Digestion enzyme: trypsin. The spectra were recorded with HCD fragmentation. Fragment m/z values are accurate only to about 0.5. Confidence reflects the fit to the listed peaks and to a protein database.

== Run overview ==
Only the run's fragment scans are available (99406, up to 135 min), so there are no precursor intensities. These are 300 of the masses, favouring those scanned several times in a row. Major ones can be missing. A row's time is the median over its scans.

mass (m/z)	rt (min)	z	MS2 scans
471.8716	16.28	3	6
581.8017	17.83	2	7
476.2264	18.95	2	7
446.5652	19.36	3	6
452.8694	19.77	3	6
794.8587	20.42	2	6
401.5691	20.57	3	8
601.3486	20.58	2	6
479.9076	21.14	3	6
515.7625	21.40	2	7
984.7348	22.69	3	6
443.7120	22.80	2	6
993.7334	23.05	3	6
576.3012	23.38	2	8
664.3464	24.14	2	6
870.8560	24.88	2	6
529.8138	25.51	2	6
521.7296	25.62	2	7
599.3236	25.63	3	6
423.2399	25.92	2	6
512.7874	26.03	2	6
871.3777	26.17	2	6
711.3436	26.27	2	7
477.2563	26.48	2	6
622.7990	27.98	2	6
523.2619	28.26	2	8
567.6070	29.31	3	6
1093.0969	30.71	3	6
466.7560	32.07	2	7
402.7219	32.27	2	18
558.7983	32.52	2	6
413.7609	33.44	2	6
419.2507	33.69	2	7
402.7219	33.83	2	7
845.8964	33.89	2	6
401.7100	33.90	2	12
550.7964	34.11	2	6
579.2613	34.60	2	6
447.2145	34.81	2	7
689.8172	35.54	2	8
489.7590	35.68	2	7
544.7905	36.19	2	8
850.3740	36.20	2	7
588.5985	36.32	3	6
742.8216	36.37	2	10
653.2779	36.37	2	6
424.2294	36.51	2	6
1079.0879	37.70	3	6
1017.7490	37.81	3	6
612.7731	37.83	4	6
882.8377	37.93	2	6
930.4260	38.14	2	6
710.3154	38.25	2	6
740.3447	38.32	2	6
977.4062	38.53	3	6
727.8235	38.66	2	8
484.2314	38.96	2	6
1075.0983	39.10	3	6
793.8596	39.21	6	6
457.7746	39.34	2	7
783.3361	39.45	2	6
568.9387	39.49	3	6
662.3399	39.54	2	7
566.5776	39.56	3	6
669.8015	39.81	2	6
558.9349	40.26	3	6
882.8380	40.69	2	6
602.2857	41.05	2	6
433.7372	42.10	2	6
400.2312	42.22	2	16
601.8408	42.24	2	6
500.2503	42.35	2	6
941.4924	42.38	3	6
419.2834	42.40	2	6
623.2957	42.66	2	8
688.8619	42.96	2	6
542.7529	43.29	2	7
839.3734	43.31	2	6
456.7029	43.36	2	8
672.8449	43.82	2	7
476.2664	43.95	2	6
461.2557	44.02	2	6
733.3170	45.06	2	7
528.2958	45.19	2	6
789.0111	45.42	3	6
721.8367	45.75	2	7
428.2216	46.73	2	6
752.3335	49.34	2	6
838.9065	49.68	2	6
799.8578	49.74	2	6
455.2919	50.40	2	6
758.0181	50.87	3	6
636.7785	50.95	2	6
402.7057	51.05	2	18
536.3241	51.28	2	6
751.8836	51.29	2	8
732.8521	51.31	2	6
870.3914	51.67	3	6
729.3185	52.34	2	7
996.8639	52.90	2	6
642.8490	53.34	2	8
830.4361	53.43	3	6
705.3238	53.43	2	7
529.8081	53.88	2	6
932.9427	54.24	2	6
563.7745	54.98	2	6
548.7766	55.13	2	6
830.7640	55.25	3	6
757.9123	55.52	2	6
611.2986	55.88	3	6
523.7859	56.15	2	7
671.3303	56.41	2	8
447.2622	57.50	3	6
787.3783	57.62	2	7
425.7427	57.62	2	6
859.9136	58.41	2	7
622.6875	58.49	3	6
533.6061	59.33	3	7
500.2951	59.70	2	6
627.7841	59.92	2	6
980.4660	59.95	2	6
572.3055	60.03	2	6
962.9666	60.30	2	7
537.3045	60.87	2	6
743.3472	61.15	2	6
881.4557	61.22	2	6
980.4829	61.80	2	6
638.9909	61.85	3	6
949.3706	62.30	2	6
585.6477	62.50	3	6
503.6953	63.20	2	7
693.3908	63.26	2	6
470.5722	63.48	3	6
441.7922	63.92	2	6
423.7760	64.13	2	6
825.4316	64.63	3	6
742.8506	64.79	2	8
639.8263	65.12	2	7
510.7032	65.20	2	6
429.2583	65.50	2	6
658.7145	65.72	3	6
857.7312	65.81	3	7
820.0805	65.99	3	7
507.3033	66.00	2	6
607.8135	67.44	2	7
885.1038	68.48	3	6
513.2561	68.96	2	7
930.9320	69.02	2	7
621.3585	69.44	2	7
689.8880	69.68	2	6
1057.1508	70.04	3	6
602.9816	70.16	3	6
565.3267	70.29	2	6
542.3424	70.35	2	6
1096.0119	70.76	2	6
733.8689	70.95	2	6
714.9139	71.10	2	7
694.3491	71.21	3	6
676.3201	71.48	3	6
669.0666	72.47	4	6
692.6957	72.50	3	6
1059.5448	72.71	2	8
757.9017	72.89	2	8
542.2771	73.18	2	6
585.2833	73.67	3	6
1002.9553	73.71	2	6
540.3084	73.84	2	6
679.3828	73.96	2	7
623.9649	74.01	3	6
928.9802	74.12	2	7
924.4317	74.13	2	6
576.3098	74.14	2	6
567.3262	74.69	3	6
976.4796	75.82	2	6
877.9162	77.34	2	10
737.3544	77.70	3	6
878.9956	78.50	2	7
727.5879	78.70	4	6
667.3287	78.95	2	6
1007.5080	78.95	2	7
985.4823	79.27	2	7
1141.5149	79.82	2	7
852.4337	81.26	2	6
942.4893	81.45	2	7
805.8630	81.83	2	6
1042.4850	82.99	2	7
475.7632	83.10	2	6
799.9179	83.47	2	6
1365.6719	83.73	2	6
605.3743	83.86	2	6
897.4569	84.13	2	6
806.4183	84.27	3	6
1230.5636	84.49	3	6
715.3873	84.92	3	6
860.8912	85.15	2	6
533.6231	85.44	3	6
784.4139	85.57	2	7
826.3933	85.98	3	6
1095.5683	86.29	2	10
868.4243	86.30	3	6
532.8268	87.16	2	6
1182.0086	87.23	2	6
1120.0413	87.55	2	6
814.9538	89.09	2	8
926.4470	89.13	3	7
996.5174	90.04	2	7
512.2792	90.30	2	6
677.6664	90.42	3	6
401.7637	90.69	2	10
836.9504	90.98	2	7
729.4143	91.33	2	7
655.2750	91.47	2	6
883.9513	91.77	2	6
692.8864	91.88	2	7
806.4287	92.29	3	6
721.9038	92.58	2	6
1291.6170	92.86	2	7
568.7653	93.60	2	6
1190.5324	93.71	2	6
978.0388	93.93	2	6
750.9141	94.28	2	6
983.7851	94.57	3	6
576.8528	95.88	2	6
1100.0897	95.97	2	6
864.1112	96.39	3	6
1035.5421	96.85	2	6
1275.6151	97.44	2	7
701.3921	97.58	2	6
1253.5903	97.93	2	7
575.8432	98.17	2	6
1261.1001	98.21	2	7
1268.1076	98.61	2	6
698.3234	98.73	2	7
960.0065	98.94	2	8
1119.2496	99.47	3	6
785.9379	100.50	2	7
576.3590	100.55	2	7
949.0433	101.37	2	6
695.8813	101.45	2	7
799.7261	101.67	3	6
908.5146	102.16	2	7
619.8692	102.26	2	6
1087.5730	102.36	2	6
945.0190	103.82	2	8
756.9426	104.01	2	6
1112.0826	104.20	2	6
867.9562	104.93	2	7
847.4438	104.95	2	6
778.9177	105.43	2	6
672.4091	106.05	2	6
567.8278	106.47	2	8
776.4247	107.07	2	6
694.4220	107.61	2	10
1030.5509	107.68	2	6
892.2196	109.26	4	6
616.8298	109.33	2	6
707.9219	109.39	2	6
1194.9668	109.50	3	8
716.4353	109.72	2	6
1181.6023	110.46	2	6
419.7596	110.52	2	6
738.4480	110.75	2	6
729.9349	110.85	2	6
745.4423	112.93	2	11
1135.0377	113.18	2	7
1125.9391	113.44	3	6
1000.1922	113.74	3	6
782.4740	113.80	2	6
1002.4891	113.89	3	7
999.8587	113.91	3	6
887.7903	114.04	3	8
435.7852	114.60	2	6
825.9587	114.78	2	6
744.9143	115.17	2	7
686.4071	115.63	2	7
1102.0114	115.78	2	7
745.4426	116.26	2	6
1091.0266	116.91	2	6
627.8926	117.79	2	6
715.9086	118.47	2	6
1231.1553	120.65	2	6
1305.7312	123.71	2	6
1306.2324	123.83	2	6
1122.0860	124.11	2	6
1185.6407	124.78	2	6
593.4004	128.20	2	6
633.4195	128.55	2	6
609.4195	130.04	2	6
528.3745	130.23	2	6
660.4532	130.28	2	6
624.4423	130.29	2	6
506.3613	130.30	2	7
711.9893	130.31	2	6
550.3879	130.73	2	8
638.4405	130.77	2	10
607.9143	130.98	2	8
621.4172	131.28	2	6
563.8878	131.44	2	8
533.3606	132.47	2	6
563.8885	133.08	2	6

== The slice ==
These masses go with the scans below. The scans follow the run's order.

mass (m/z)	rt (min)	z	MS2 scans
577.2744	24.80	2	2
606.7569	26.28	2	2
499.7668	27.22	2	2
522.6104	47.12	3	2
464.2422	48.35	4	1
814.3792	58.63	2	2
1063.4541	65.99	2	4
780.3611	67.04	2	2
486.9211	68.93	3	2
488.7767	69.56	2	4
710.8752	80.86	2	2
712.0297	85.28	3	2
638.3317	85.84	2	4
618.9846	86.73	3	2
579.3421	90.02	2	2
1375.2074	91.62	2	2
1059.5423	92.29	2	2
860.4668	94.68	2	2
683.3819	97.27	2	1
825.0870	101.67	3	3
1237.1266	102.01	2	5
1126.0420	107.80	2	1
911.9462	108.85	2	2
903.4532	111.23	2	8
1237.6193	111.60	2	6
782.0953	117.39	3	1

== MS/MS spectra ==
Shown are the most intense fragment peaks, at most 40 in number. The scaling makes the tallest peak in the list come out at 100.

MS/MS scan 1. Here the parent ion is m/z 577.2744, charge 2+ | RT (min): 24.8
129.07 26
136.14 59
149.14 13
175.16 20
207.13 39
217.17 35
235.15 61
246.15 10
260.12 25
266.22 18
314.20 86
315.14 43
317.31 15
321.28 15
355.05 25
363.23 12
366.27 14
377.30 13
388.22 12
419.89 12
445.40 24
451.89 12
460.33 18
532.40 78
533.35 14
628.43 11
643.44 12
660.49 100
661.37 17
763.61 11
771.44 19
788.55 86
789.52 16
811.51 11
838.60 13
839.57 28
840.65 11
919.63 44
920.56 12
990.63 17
Sequences that fit:
* YAMQQSGAAAR [99%]
Annotation: y1 175.16 | a2 207.13 | b2-H2O 217.17 | b2 235.15 | y2 246.15 | y3 317.31 | b3 366.27 | y4 388.22 | y5 445.40 | y9++ 460.33 | y6 532.40 | y6 13C 533.35 | y7-NH3 643.44 | y7 660.49 | y7 13C 661.37 | y8 788.55 | y8 13C 789.52 | y9 919.63 | y9 13C 920.56 | y10 990.63

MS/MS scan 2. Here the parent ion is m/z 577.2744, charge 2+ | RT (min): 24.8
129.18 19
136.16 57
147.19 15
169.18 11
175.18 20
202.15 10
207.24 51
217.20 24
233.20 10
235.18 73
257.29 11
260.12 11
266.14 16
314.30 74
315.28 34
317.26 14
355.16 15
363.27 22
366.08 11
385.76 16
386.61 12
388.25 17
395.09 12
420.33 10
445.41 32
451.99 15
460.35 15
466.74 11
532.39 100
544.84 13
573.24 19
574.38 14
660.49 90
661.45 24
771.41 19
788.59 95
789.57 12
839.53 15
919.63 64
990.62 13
Same precursor as scan 1 and at about the same time. Recurring here: scan 1's y4, y5, y6, y7, y8, y9, y9++ and y10.
Sequences that fit:
* YAMQQSGAAAR [99%]
Annotation: y1 175.18 | a2 207.24 | b2-H2O 217.20 | b2 235.18 | y3 317.26 | y4 388.25 | y8++ 395.09 | y5 445.41 | y9++ 460.35 | y6 532.39 | y7 660.49 | y7 13C 661.45 | y8 788.59 | y8 13C 789.57 | y9 919.63 | y10 990.62

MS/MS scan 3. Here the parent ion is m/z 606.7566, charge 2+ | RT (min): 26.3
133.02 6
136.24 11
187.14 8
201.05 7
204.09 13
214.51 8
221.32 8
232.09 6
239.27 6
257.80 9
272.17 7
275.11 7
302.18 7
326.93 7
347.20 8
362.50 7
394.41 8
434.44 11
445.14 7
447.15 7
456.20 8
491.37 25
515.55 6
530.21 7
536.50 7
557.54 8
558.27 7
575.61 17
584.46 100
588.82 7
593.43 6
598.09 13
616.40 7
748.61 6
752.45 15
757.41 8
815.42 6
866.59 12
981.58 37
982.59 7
Sequences that fit:
* C(cam)ADNNFGTGTR [99%]
Annotation: a2 204.09 | b2 232.09 | b3 347.20 | y4 434.44 | y5 491.37 | b5-NH3 558.27 | precursor-H2O++ 598.09 | y7 752.45 | y8 866.59 | y9 981.58 | y9 13C 982.59

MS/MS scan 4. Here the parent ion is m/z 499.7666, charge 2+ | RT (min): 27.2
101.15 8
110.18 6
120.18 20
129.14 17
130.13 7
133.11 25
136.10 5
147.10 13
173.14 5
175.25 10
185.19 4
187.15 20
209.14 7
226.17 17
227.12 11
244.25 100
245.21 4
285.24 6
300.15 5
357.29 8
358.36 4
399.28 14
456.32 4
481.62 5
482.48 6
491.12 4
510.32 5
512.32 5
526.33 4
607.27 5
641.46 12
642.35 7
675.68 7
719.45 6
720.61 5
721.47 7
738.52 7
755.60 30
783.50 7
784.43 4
Sequences that fit:
* DQNGQVIPK [99%]
Annotation: y1-H2O 129.14 | y1 147.10 | b2-H2O or y2-H2O 226.17 | y2 or b2 244.25 | y3 357.29 | y4 456.32 | b5-NH3 526.33 | y6 641.46 | y7 755.60

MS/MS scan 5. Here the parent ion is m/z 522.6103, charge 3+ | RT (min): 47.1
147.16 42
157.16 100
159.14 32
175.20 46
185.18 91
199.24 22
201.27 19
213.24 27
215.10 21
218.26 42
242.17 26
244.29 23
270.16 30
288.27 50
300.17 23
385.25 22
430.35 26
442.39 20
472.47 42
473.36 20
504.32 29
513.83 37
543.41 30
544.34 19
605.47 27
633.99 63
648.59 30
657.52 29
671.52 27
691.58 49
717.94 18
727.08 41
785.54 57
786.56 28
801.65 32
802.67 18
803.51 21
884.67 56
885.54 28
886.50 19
Sequences that fit:
* LADGPDIVHTETVAK [99%]
Annotation: y1 147.16 | a2 157.16 | b2 185.18 | y2-NH3 201.27 | y2 218.26 | b3 300.17 | y11++ 605.47 | y12++ 633.99 | y6 648.59 | y13++ 691.58 | y14-H2O++ 717.94 | y14++ 727.08 | y7 785.54 | y7 13C 786.56 | y8 884.67 | y8 13C 885.54

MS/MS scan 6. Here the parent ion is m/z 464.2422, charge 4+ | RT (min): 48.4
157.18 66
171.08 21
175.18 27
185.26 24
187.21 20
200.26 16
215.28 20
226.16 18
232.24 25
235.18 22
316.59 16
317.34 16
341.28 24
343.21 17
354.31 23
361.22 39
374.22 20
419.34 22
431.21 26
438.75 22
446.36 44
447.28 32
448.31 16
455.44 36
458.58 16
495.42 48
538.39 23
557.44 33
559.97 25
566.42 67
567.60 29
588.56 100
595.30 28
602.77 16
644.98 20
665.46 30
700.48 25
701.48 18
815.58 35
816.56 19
Sequences that fit:
* ALRPQLGELEDRDEGR [99%]
Annotation: a2 or y1-H2O 157.18 | y1 175.18 | b2 185.26 | y2 232.24 | b3 341.28 | y3-H2O 343.21 | y3 361.22 | y7++ 438.75 | y8++ 495.42 | a5 538.39 | y14+++ 557.44 | y9++ 559.97 | b5 566.42 | b5 13C 567.60 | y10++ 588.56 | y15+++ 595.30 | y11++ 644.98

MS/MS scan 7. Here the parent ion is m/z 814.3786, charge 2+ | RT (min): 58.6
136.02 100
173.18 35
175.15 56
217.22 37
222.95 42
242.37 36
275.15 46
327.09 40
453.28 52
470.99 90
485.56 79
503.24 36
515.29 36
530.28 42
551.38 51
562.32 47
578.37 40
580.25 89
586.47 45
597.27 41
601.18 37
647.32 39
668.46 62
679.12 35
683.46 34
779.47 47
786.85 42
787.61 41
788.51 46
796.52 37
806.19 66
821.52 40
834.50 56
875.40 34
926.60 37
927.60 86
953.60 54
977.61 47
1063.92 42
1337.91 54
Sequences that fit:
* YQSGEHFAQYLER [99%]
Annotation: y1 175.15 | b2-NH3 275.15 | y4 580.25 | y6 779.47 | y7 926.60

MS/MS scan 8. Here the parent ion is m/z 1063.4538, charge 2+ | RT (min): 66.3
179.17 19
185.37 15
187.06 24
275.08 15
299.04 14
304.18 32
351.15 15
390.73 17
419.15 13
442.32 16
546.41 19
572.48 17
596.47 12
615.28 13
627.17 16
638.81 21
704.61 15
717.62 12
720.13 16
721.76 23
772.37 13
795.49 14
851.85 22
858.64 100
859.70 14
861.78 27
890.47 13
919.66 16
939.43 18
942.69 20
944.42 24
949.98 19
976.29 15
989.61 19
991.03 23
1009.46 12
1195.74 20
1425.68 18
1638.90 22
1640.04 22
Sequences that fit:
* DVDC(cam)GSTDSTVMPLGATDER [90%]
Annotation: a2 187.06 | y2 304.18 | y3 419.15 | y12++ 638.81 | y8 858.64 | y8 13C 859.70 | y9 989.61

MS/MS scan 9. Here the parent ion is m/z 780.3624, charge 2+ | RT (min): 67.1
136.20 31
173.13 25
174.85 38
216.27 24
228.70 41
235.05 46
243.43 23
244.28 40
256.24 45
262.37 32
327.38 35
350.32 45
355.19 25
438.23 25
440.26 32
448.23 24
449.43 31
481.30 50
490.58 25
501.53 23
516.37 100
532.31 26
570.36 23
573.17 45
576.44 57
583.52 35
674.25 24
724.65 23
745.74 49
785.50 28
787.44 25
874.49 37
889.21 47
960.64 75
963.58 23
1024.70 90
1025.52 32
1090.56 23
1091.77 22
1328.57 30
Sequences that fit:
* YADSVSM(ox)TLSWQR [65%]
* none of these [35%]
Annotation: b2 235.05 | b3 350.32 | y4 576.44 | y8 1024.70 | y8 13C 1025.52

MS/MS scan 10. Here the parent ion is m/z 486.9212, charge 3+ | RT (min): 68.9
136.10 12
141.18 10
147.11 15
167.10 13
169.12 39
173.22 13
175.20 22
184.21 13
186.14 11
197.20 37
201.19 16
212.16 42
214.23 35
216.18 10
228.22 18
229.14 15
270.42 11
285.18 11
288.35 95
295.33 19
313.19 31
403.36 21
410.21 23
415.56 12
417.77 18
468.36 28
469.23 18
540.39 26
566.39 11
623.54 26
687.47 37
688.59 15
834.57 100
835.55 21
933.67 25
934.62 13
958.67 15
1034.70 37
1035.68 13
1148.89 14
Sequences that fit:
* VNPNTVFFHDLR [99%]
Annotation: y1 175.20 | b2-NH3 197.20 | b2 214.23 | y2 288.35 | b6++ 313.19 | y3 403.36 | y6++ 417.77 | y4 540.39 | y10++ 623.54 | y5 687.47 | y5 13C 688.59 | y6 834.57 | y6 13C 835.55 | y7 933.67 | y7 13C 934.62 | y8 1034.70 | y8 13C 1035.68

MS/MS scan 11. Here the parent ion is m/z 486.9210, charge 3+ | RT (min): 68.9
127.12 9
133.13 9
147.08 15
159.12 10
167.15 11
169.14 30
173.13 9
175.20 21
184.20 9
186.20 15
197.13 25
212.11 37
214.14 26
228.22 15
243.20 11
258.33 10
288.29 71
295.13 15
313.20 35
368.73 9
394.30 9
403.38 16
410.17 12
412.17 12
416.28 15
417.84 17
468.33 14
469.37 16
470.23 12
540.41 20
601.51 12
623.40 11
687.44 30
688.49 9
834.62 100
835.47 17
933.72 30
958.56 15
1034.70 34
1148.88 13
The same precursor as scan 10 and at about the same time. Shared peaks include scan 10's y3, y4, y5, y6, y6++, y7, y8 and y10++.
Sequences that fit:
* VNPNTVFFHDLR [99%]
Annotation: y1 175.20 | a2 186.20 | b2-NH3 197.13 | b2 214.14 | y2 288.29 | b6++ 313.20 | y3 403.38 | y10+++ 416.28 | y6++ 417.84 | y4 540.41 | y10++ 623.40 | y5 687.44 | y5 13C 688.49 | y6 834.62 | y6 13C 835.47 | y7 933.72 | y8 1034.70

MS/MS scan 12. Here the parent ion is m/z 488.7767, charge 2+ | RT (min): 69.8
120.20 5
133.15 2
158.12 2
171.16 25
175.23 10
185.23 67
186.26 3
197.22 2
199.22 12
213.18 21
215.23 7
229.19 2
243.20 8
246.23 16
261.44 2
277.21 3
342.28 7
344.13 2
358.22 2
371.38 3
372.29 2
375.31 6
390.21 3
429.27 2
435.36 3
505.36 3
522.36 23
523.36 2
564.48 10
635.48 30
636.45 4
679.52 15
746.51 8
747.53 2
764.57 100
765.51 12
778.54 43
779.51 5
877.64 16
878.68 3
Sequences that fit:
* VIELFEAR [99%]
Annotation: imm(F) 120.20 | y1 175.23 | a2 185.23 | b2 213.18 | y2-NH3 229.19 | y2 246.23 | b3 342.28 | y3 375.31 | y4-NH3 505.36 | y4 522.36 | y4 13C 523.36 | y5 635.48 | y5 13C 636.45 | y6-H2O 746.51 | y6 764.57 | y6 13C 765.51 | y7 877.64 | y7 13C 878.68

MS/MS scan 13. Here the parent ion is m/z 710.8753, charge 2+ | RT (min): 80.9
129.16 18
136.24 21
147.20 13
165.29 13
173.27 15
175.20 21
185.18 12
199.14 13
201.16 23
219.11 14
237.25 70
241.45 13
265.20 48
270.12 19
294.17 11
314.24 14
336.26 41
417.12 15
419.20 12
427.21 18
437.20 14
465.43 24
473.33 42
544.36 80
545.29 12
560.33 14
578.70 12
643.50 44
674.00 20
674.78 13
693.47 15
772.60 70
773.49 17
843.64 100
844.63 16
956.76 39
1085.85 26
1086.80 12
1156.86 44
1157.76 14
Sequences that fit:
* TYAELAEVAGAAVR [99%]
Annotation: imm(Y) 136.24 | y1 175.20 | a2 237.25 | b2 265.20 | b3 336.26 | a4 437.20 | b4 465.43 | y5 473.33 | y6 544.36 | y6 13C 545.29 | b5-H2O 560.33 | y7 643.50 | y8 772.60 | y8 13C 773.49 | y9 843.64 | y9 13C 844.63 | y10 956.76 | y11 1085.85 | y11 13C 1086.80 | y12 1156.86 | y12 13C 1157.76

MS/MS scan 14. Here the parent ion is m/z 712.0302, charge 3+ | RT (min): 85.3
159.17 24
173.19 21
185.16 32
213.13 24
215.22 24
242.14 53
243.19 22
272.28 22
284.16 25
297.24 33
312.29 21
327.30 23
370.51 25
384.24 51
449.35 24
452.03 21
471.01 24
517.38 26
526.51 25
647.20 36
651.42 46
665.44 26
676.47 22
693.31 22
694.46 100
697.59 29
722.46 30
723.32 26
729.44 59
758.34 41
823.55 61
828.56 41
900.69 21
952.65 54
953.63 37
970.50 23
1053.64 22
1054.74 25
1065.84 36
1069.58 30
Sequences that fit:
* IQPGM(ox)GGTPDVIETAYLVEK [90%]
Annotation: b2 242.14 | b5++ 272.28 | b11-H2O++ 526.51 | y5 651.42 | y6 722.46 | b8 758.34 | y7 823.55 | y8 952.65 | y8 13C 953.63 | b10 970.50 | y9 1065.84 | b11 1069.58

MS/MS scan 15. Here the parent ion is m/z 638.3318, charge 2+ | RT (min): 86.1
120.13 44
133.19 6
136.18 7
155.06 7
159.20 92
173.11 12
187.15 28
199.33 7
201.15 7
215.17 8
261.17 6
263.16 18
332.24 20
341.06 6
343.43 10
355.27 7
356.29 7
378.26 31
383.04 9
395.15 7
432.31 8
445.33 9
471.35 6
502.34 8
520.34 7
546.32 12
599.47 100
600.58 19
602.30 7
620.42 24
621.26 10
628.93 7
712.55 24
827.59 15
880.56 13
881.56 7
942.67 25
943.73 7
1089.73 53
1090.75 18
Sequences that fit:
* SVFDDLPGIGQK [99%]
Annotation: imm(F) 120.13 | a2 159.20 | b2 187.15 | y3 332.24 | b4-NH3 432.31 | y4 445.33 | y5 502.34 | b5-H2O 546.32 | y6 599.47 | y6 13C 600.58 | y7 712.55 | y8 827.59 | y9 942.67 | y9 13C 943.73 | y10 1089.73 | y10 13C 1090.75

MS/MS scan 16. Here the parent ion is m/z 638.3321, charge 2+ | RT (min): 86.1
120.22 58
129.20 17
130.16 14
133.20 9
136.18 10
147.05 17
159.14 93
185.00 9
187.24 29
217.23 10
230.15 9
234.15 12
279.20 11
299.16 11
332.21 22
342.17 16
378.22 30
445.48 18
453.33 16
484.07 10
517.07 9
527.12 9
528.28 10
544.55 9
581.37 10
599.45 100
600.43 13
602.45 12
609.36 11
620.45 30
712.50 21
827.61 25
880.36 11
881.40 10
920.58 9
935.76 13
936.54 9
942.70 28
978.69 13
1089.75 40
Same precursor as scan 15 and at about the same time. The peaks in common include that scan's b2, y3, y4, y6, y7, y8, y9 and y10.
Sequences that fit:
* SVFDDLPGIGQK [99%]
Annotation: imm(F) 120.22 | y1-H2O 129.20 | y1 147.05 | a2 159.14 | b2 187.24 | y3 332.21 | y4 445.48 | y6 599.45 | y6 13C 600.43 | y7 712.50 | y8 827.61 | y9 942.70 | y10 1089.75

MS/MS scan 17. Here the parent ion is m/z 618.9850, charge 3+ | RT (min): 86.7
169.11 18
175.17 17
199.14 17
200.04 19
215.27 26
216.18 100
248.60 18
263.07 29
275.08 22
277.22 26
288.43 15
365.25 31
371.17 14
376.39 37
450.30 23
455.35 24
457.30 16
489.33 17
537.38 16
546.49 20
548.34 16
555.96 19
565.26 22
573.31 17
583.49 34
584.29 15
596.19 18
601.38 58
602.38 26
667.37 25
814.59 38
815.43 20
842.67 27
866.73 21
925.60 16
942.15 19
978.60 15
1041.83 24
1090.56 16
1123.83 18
Sequences that fit:
* IGVKPEFAAQFEESFR [90%]
Annotation: y1 175.17 | b4++ 200.04 | b5++ 248.60 | b9++ 457.30 | y5 667.37 | y6 814.59 | y6 13C 815.43 | b8 842.67 | y7-NH3 925.60 | b10 1041.83

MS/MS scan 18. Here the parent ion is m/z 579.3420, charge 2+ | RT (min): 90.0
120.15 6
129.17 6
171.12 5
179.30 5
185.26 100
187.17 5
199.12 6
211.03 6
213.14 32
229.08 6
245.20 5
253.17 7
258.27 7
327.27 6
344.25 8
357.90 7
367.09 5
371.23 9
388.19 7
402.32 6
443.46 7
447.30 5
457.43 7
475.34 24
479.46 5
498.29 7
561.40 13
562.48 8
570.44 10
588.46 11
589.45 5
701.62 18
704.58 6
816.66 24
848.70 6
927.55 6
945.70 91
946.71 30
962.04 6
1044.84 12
Sequences that fit:
* LVEDLLSGLAK [99%]
Annotation: y1-H2O 129.17 | a2 185.26 | b2 213.14 | y4-NH3 371.23 | y5 475.34 | y6 588.46 | y6 13C 589.45 | y7 701.62 | y8 816.66 | y9-H2O 927.55 | y9 945.70 | y9 13C 946.71 | y10 1044.84

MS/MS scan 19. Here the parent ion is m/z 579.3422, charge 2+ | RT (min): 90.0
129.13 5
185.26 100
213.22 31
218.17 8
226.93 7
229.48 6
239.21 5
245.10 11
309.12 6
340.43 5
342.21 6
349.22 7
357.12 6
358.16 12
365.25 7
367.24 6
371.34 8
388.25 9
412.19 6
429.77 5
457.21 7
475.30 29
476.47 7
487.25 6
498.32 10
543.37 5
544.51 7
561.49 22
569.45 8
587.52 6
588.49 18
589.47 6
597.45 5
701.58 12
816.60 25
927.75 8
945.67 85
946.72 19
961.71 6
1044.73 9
The same precursor as scan 18 and at about the same time. Recurring here: that scan's b2, y5, y6, y7, y8, y9 and y10.
Sequences that fit:
* LVEDLLSGLAK [99%]
Annotation: y1-H2O 129.13 | a2 185.26 | b2 213.22 | y2 218.17 | b3 342.21 | y4-NH3 371.34 | y4 388.25 | y5 475.30 | y5 13C 476.47 | y6 588.49 | y6 13C 589.47 | y7 701.58 | y8 816.60 | y9 945.67 | y9 13C 946.72 | y10 1044.73

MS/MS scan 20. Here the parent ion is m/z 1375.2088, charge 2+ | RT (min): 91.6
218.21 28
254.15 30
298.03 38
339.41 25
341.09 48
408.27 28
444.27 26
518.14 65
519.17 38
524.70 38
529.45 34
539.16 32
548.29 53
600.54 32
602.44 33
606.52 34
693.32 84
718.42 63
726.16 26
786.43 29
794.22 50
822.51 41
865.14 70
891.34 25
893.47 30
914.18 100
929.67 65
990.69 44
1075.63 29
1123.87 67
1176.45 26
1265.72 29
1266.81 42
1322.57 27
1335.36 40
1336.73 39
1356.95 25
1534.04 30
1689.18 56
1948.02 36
Sequences that fit: no confident match

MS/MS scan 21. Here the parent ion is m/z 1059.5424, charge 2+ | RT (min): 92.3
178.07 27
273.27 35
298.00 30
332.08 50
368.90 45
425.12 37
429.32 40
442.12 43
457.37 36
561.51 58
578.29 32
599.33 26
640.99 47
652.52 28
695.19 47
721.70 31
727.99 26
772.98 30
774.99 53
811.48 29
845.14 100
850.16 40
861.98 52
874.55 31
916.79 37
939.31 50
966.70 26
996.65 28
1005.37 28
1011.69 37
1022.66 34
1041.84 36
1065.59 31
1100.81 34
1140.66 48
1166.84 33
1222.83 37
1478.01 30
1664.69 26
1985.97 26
Sequences that fit:
* IQPGMGGTPDVIETAYLVEK [90%]
Annotation: a9 811.48 | y16++ 861.98 | y18++ 939.31 | y9 1065.59 | y13 1478.01

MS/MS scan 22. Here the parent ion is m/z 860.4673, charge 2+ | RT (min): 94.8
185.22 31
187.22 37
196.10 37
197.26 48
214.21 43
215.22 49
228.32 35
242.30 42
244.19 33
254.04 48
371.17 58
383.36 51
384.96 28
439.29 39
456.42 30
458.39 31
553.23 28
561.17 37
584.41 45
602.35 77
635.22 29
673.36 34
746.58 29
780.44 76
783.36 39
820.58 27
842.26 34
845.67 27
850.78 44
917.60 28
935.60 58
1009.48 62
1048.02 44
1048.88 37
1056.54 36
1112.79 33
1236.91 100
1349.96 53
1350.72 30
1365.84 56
Sequences that fit:
* LTGVLSTLDFAPTAASR [99%]
Annotation: a2 187.22 | b2-H2O 197.26 | b2 215.22 | a3 244.19 | b4 371.17 | b6-H2O 553.23 | y6 602.35 | y7 673.36 | y8 820.58 | y9-H2O 917.60 | y9 935.60 | y12 1236.91 | y13 1349.96

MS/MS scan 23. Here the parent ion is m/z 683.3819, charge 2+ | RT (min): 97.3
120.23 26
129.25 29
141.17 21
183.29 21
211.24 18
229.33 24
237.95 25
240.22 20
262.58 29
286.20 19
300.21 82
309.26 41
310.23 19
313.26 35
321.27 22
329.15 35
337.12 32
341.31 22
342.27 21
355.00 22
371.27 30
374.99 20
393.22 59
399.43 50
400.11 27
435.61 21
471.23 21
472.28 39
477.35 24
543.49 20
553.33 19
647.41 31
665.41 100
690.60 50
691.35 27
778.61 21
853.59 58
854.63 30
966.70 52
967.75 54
Sequences that fit:
* LDAVIYFAPLSR via the M+1 peak [99%]
Annotation: imm(F) 120.23 | b2-H2O 211.24 | b2 229.33 | b3 300.21 | b4 399.43 | y4 472.28 | y5 543.49 | y6 690.60 | y7 853.59 | y7 13C 854.63 | y8 966.70

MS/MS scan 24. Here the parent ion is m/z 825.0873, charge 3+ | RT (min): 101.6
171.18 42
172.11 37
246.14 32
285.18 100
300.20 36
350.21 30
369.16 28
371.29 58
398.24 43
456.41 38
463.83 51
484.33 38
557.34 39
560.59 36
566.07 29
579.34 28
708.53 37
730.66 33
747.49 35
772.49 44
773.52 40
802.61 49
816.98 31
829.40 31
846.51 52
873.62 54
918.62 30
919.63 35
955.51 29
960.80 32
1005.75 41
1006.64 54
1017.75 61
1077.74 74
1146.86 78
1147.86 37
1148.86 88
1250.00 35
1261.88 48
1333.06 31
Sequences that fit:
* NGLIEGYVPDPTAEGSAELTQALK [99%]
Annotation: b3 285.18 | b4 398.24 | y5 560.59 | y14++ 708.53 | b7 747.49 | y7 802.61 | b8 846.51 | y8 873.62 | y9 960.80 | y10 1017.75 | y11 1146.86 | y11 13C 1147.86

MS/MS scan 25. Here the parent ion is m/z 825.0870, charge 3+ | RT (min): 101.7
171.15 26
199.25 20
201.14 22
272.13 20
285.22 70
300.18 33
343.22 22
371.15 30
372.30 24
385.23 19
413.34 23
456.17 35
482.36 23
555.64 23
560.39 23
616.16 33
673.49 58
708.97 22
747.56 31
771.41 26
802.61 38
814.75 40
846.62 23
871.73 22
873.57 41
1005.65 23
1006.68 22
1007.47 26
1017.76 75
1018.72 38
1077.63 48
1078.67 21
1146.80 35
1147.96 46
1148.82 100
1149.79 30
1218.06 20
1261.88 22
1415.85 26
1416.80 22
Same precursor as scan 24 and at about the same time. Shared peaks include that scan's b3, b7, b8, y5, y7, y8, y10 and y11.
Sequences that fit:
* NGLIEGYVPDPTAEGSAELTQALK [90%]
Annotation: b3 285.22 | y5 560.39 | y6 673.49 | b7 747.56 | y7 802.61 | y16++ 814.75 | b8 846.62 | y8 873.57 | y10 1017.76 | y10 13C 1018.72 | y11 1146.80 | y14 1415.85 | y14 13C 1416.80

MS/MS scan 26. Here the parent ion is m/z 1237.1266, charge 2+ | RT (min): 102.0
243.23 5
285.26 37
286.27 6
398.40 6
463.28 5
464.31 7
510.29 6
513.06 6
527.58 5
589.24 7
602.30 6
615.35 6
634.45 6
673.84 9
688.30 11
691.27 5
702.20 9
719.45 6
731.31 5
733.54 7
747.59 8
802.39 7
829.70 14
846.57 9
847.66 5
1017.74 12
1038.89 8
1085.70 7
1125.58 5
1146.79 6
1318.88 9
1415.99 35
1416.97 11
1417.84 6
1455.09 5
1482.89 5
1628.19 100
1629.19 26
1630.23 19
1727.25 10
The same neutral mass as scan 25, at another charge and at about the same time. Recurring here: that scan's b3, b7, b8, y6, y10, y11 and y14.
Sequences that fit:
* NGLIEGYVPDPTAEGSAELTQALK [90%]
Annotation: y2-NH3 243.23 | b3 285.26 | b4 398.40 | b5-NH3 510.29 | b5 527.58 | y6 673.84 | a7 719.45 | b7 747.59 | b8-NH3 829.70 | b8 846.57 | b8 13C 847.66 | y10 1017.74 | y20++ 1038.89 | y11 1146.79 | y13 1318.88 | y14 1415.99 | y14 13C 1416.97 | y16 1628.19 | y16 13C 1629.19 | y17 1727.25

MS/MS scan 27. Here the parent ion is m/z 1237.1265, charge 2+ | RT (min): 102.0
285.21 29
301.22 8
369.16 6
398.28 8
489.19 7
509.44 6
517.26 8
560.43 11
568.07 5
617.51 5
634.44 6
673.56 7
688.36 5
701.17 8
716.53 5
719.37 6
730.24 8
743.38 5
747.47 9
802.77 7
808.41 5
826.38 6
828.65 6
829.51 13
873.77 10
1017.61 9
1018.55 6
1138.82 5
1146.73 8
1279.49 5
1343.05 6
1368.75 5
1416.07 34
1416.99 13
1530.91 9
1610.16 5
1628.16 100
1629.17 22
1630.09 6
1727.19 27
Same precursor as scan 26 and at about the same time. Shared peaks include that scan's b4, b7, y6, y10, y11, y14, y16 and y17.
Sequences that fit:
* NGLIEGYVPDPTAEGSAELTQALK [99%]
Annotation: b3 285.21 | b4 398.28 | b5-H2O 509.44 | y5 560.43 | y6 673.56 | a7 719.37 | b7 747.47 | y7 802.77 | b8-H2O 828.65 | b8-NH3 829.51 | y8 873.77 | y10 1017.61 | y10 13C 1018.55 | b11-NH3 1138.82 | y11 1146.73 | y14 1416.07 | y14 13C 1416.99 | y15 1530.91 | y16 1628.16 | y16 13C 1629.17 | y17 1727.19

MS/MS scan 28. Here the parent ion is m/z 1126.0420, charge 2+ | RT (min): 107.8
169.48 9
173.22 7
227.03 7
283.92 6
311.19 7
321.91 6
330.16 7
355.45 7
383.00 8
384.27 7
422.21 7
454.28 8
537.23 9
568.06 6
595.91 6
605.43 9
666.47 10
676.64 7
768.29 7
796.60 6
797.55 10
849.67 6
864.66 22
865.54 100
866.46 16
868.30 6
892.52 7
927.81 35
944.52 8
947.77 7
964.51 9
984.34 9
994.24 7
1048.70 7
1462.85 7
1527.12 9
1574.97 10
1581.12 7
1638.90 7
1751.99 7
Sequences that fit:
* VAAGEALLDADM(ox)AQNVLDDFR via the M+1 peak [45%]
* VPERLAMAEAAGC(cam)QTINYEK [10%]
* none of these [45%]
Annotation, assuming the first: y14 1638.90 | y15 1751.99

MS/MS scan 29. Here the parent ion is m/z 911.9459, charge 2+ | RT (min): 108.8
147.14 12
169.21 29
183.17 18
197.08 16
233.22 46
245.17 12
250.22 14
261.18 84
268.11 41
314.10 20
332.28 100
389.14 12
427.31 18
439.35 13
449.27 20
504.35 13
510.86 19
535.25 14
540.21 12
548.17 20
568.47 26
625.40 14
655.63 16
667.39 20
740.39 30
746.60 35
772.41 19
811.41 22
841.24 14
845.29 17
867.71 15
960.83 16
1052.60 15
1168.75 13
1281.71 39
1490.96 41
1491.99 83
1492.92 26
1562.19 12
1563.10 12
Sequences that fit:
* M(ox)IAPILDEIADEYQ(deam)GK [95%]
Annotation: y1 147.14 | a2 233.22 | b2 261.18 | b3 332.28 | y5 625.40 | b6 655.63 | y6 740.39 | y13++ 746.60 | y7 811.41 | y10 1168.75 | y11 1281.71 | b13 1490.96 | y13 1491.99 | y13 13C 1492.92

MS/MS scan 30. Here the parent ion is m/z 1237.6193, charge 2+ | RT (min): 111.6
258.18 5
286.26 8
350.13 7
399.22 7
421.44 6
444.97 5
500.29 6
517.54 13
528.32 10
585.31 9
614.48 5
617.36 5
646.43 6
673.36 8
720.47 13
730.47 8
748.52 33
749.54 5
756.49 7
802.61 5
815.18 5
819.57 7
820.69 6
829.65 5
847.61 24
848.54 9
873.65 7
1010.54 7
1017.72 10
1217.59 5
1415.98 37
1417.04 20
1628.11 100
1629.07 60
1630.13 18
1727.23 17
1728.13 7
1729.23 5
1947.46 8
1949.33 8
Relative to scan 24, this peptide measures about 0.98 Da heavier. The peaks in common include that scan's y7, y8 and y10.
Sequences that fit:
* N(deam)GLIEGYVPDPTAEGSAELTQALK [95%]
Annotation: a3 258.18 | b3 286.26 | b4 399.22 | a5 500.29 | b5 528.32 | b6 585.31 | y6 673.36 | a7 720.47 | b7-H2O 730.47 | b7 748.52 | b7 13C 749.54 | y7 802.61 | a8 819.57 | b8-H2O 829.65 | b8 847.61 | b8 13C 848.54 | y8 873.65 | y10 1017.72 | y12 1217.59 | y14 1415.98 | y14 13C 1417.04 | y16 1628.11 | y16 13C 1629.07 | y17 1727.23 | y17 13C 1728.13 | y19 1947.46

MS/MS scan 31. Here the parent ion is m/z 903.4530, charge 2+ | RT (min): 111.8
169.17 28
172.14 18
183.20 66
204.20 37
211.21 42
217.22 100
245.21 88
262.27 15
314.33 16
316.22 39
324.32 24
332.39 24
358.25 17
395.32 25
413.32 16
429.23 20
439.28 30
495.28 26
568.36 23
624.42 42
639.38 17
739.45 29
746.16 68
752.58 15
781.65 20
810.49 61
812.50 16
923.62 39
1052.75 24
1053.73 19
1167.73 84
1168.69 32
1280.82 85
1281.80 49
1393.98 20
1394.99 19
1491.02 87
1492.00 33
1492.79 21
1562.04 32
Sequences that fit:
* MIAPILDEIADEYQGK [99%]
Annotation: y2 204.20 | a2 217.22 | b2 245.21 | y3-H2O 314.33 | b3 316.22 | y3 332.39 | b4-H2O 395.32 | b4 413.32 | y4 495.28 | y5 624.42 | b6 639.38 | y6 739.45 | y13++ 746.16 | y14++ 781.65 | y7 810.49 | y8 923.62 | y9 1052.75 | y9 13C 1053.73 | y10 1167.73 | y10 13C 1168.69 | y11 1280.82 | y11 13C 1281.80 | y12 1393.98 | y12 13C 1394.99 | y13 1491.02 | y13 13C 1492.00 | y14 1562.04

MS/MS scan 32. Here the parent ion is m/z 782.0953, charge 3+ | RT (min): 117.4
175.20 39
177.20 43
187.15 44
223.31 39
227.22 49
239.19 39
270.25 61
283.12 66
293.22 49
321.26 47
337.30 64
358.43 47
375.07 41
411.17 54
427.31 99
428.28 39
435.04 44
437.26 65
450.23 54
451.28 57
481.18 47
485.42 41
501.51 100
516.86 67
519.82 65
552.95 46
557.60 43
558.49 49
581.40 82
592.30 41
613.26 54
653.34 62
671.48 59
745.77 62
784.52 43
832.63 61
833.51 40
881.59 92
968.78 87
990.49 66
Sequences that fit:
* ANPAIADYPFTTLSPILGVVQR via the M+1 peak [90%]
Annotation: y1 175.20 | b3 283.12 | y4 501.51 | y5 558.49 | b11++ 581.40 | y11++ 592.30 | b7 653.34 | y6 671.48 | y7 784.52 | y8 881.59 | y9 968.78

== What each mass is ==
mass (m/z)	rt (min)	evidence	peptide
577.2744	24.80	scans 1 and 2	YAMQQSGAAAR
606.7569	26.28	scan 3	C(cam)ADNNFGTGTR
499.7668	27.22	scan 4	DQNGQVIPK
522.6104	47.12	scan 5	LADGPDIVHTETVAK
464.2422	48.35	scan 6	ALRPQLGELEDRDEGR
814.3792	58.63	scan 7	YQSGEHFAQYLER
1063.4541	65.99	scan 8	DVDC(cam)GSTDSTVMPLGATDER
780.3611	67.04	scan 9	YADSVSM(ox)TLSWQR (uncertain)
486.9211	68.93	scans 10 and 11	VNPNTVFFHDLR
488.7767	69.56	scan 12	VIELFEAR
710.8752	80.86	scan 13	TYAELAEVAGAAVR
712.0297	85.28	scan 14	IQPGM(ox)GGTPDVIETAYLVEK
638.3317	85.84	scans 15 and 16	SVFDDLPGIGQK
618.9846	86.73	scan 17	IGVKPEFAAQFEESFR
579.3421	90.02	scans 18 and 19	LVEDLLSGLAK
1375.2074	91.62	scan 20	unknown
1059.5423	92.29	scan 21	IQPGMGGTPDVIETAYLVEK
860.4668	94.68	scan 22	LTGVLSTLDFAPTAASR
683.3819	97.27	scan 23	LDAVIYFAPLSR via the M+1 peak
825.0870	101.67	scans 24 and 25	NGLIEGYVPDPTAEGSAELTQALK
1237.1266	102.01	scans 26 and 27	NGLIEGYVPDPTAEGSAELTQALK
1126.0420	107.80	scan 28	VAAGEALLDADM(ox)AQNVLDDFR via the M+1 peak (only a guess)
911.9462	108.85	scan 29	M(ox)IAPILDEIADEYQ(deam)GK
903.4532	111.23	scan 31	MIAPILDEIADEYQGK
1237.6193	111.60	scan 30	N(deam)GLIEGYVPDPTAEGSAELTQALK
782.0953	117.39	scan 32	ANPAIADYPFTTLSPILGVVQR via the M+1 peak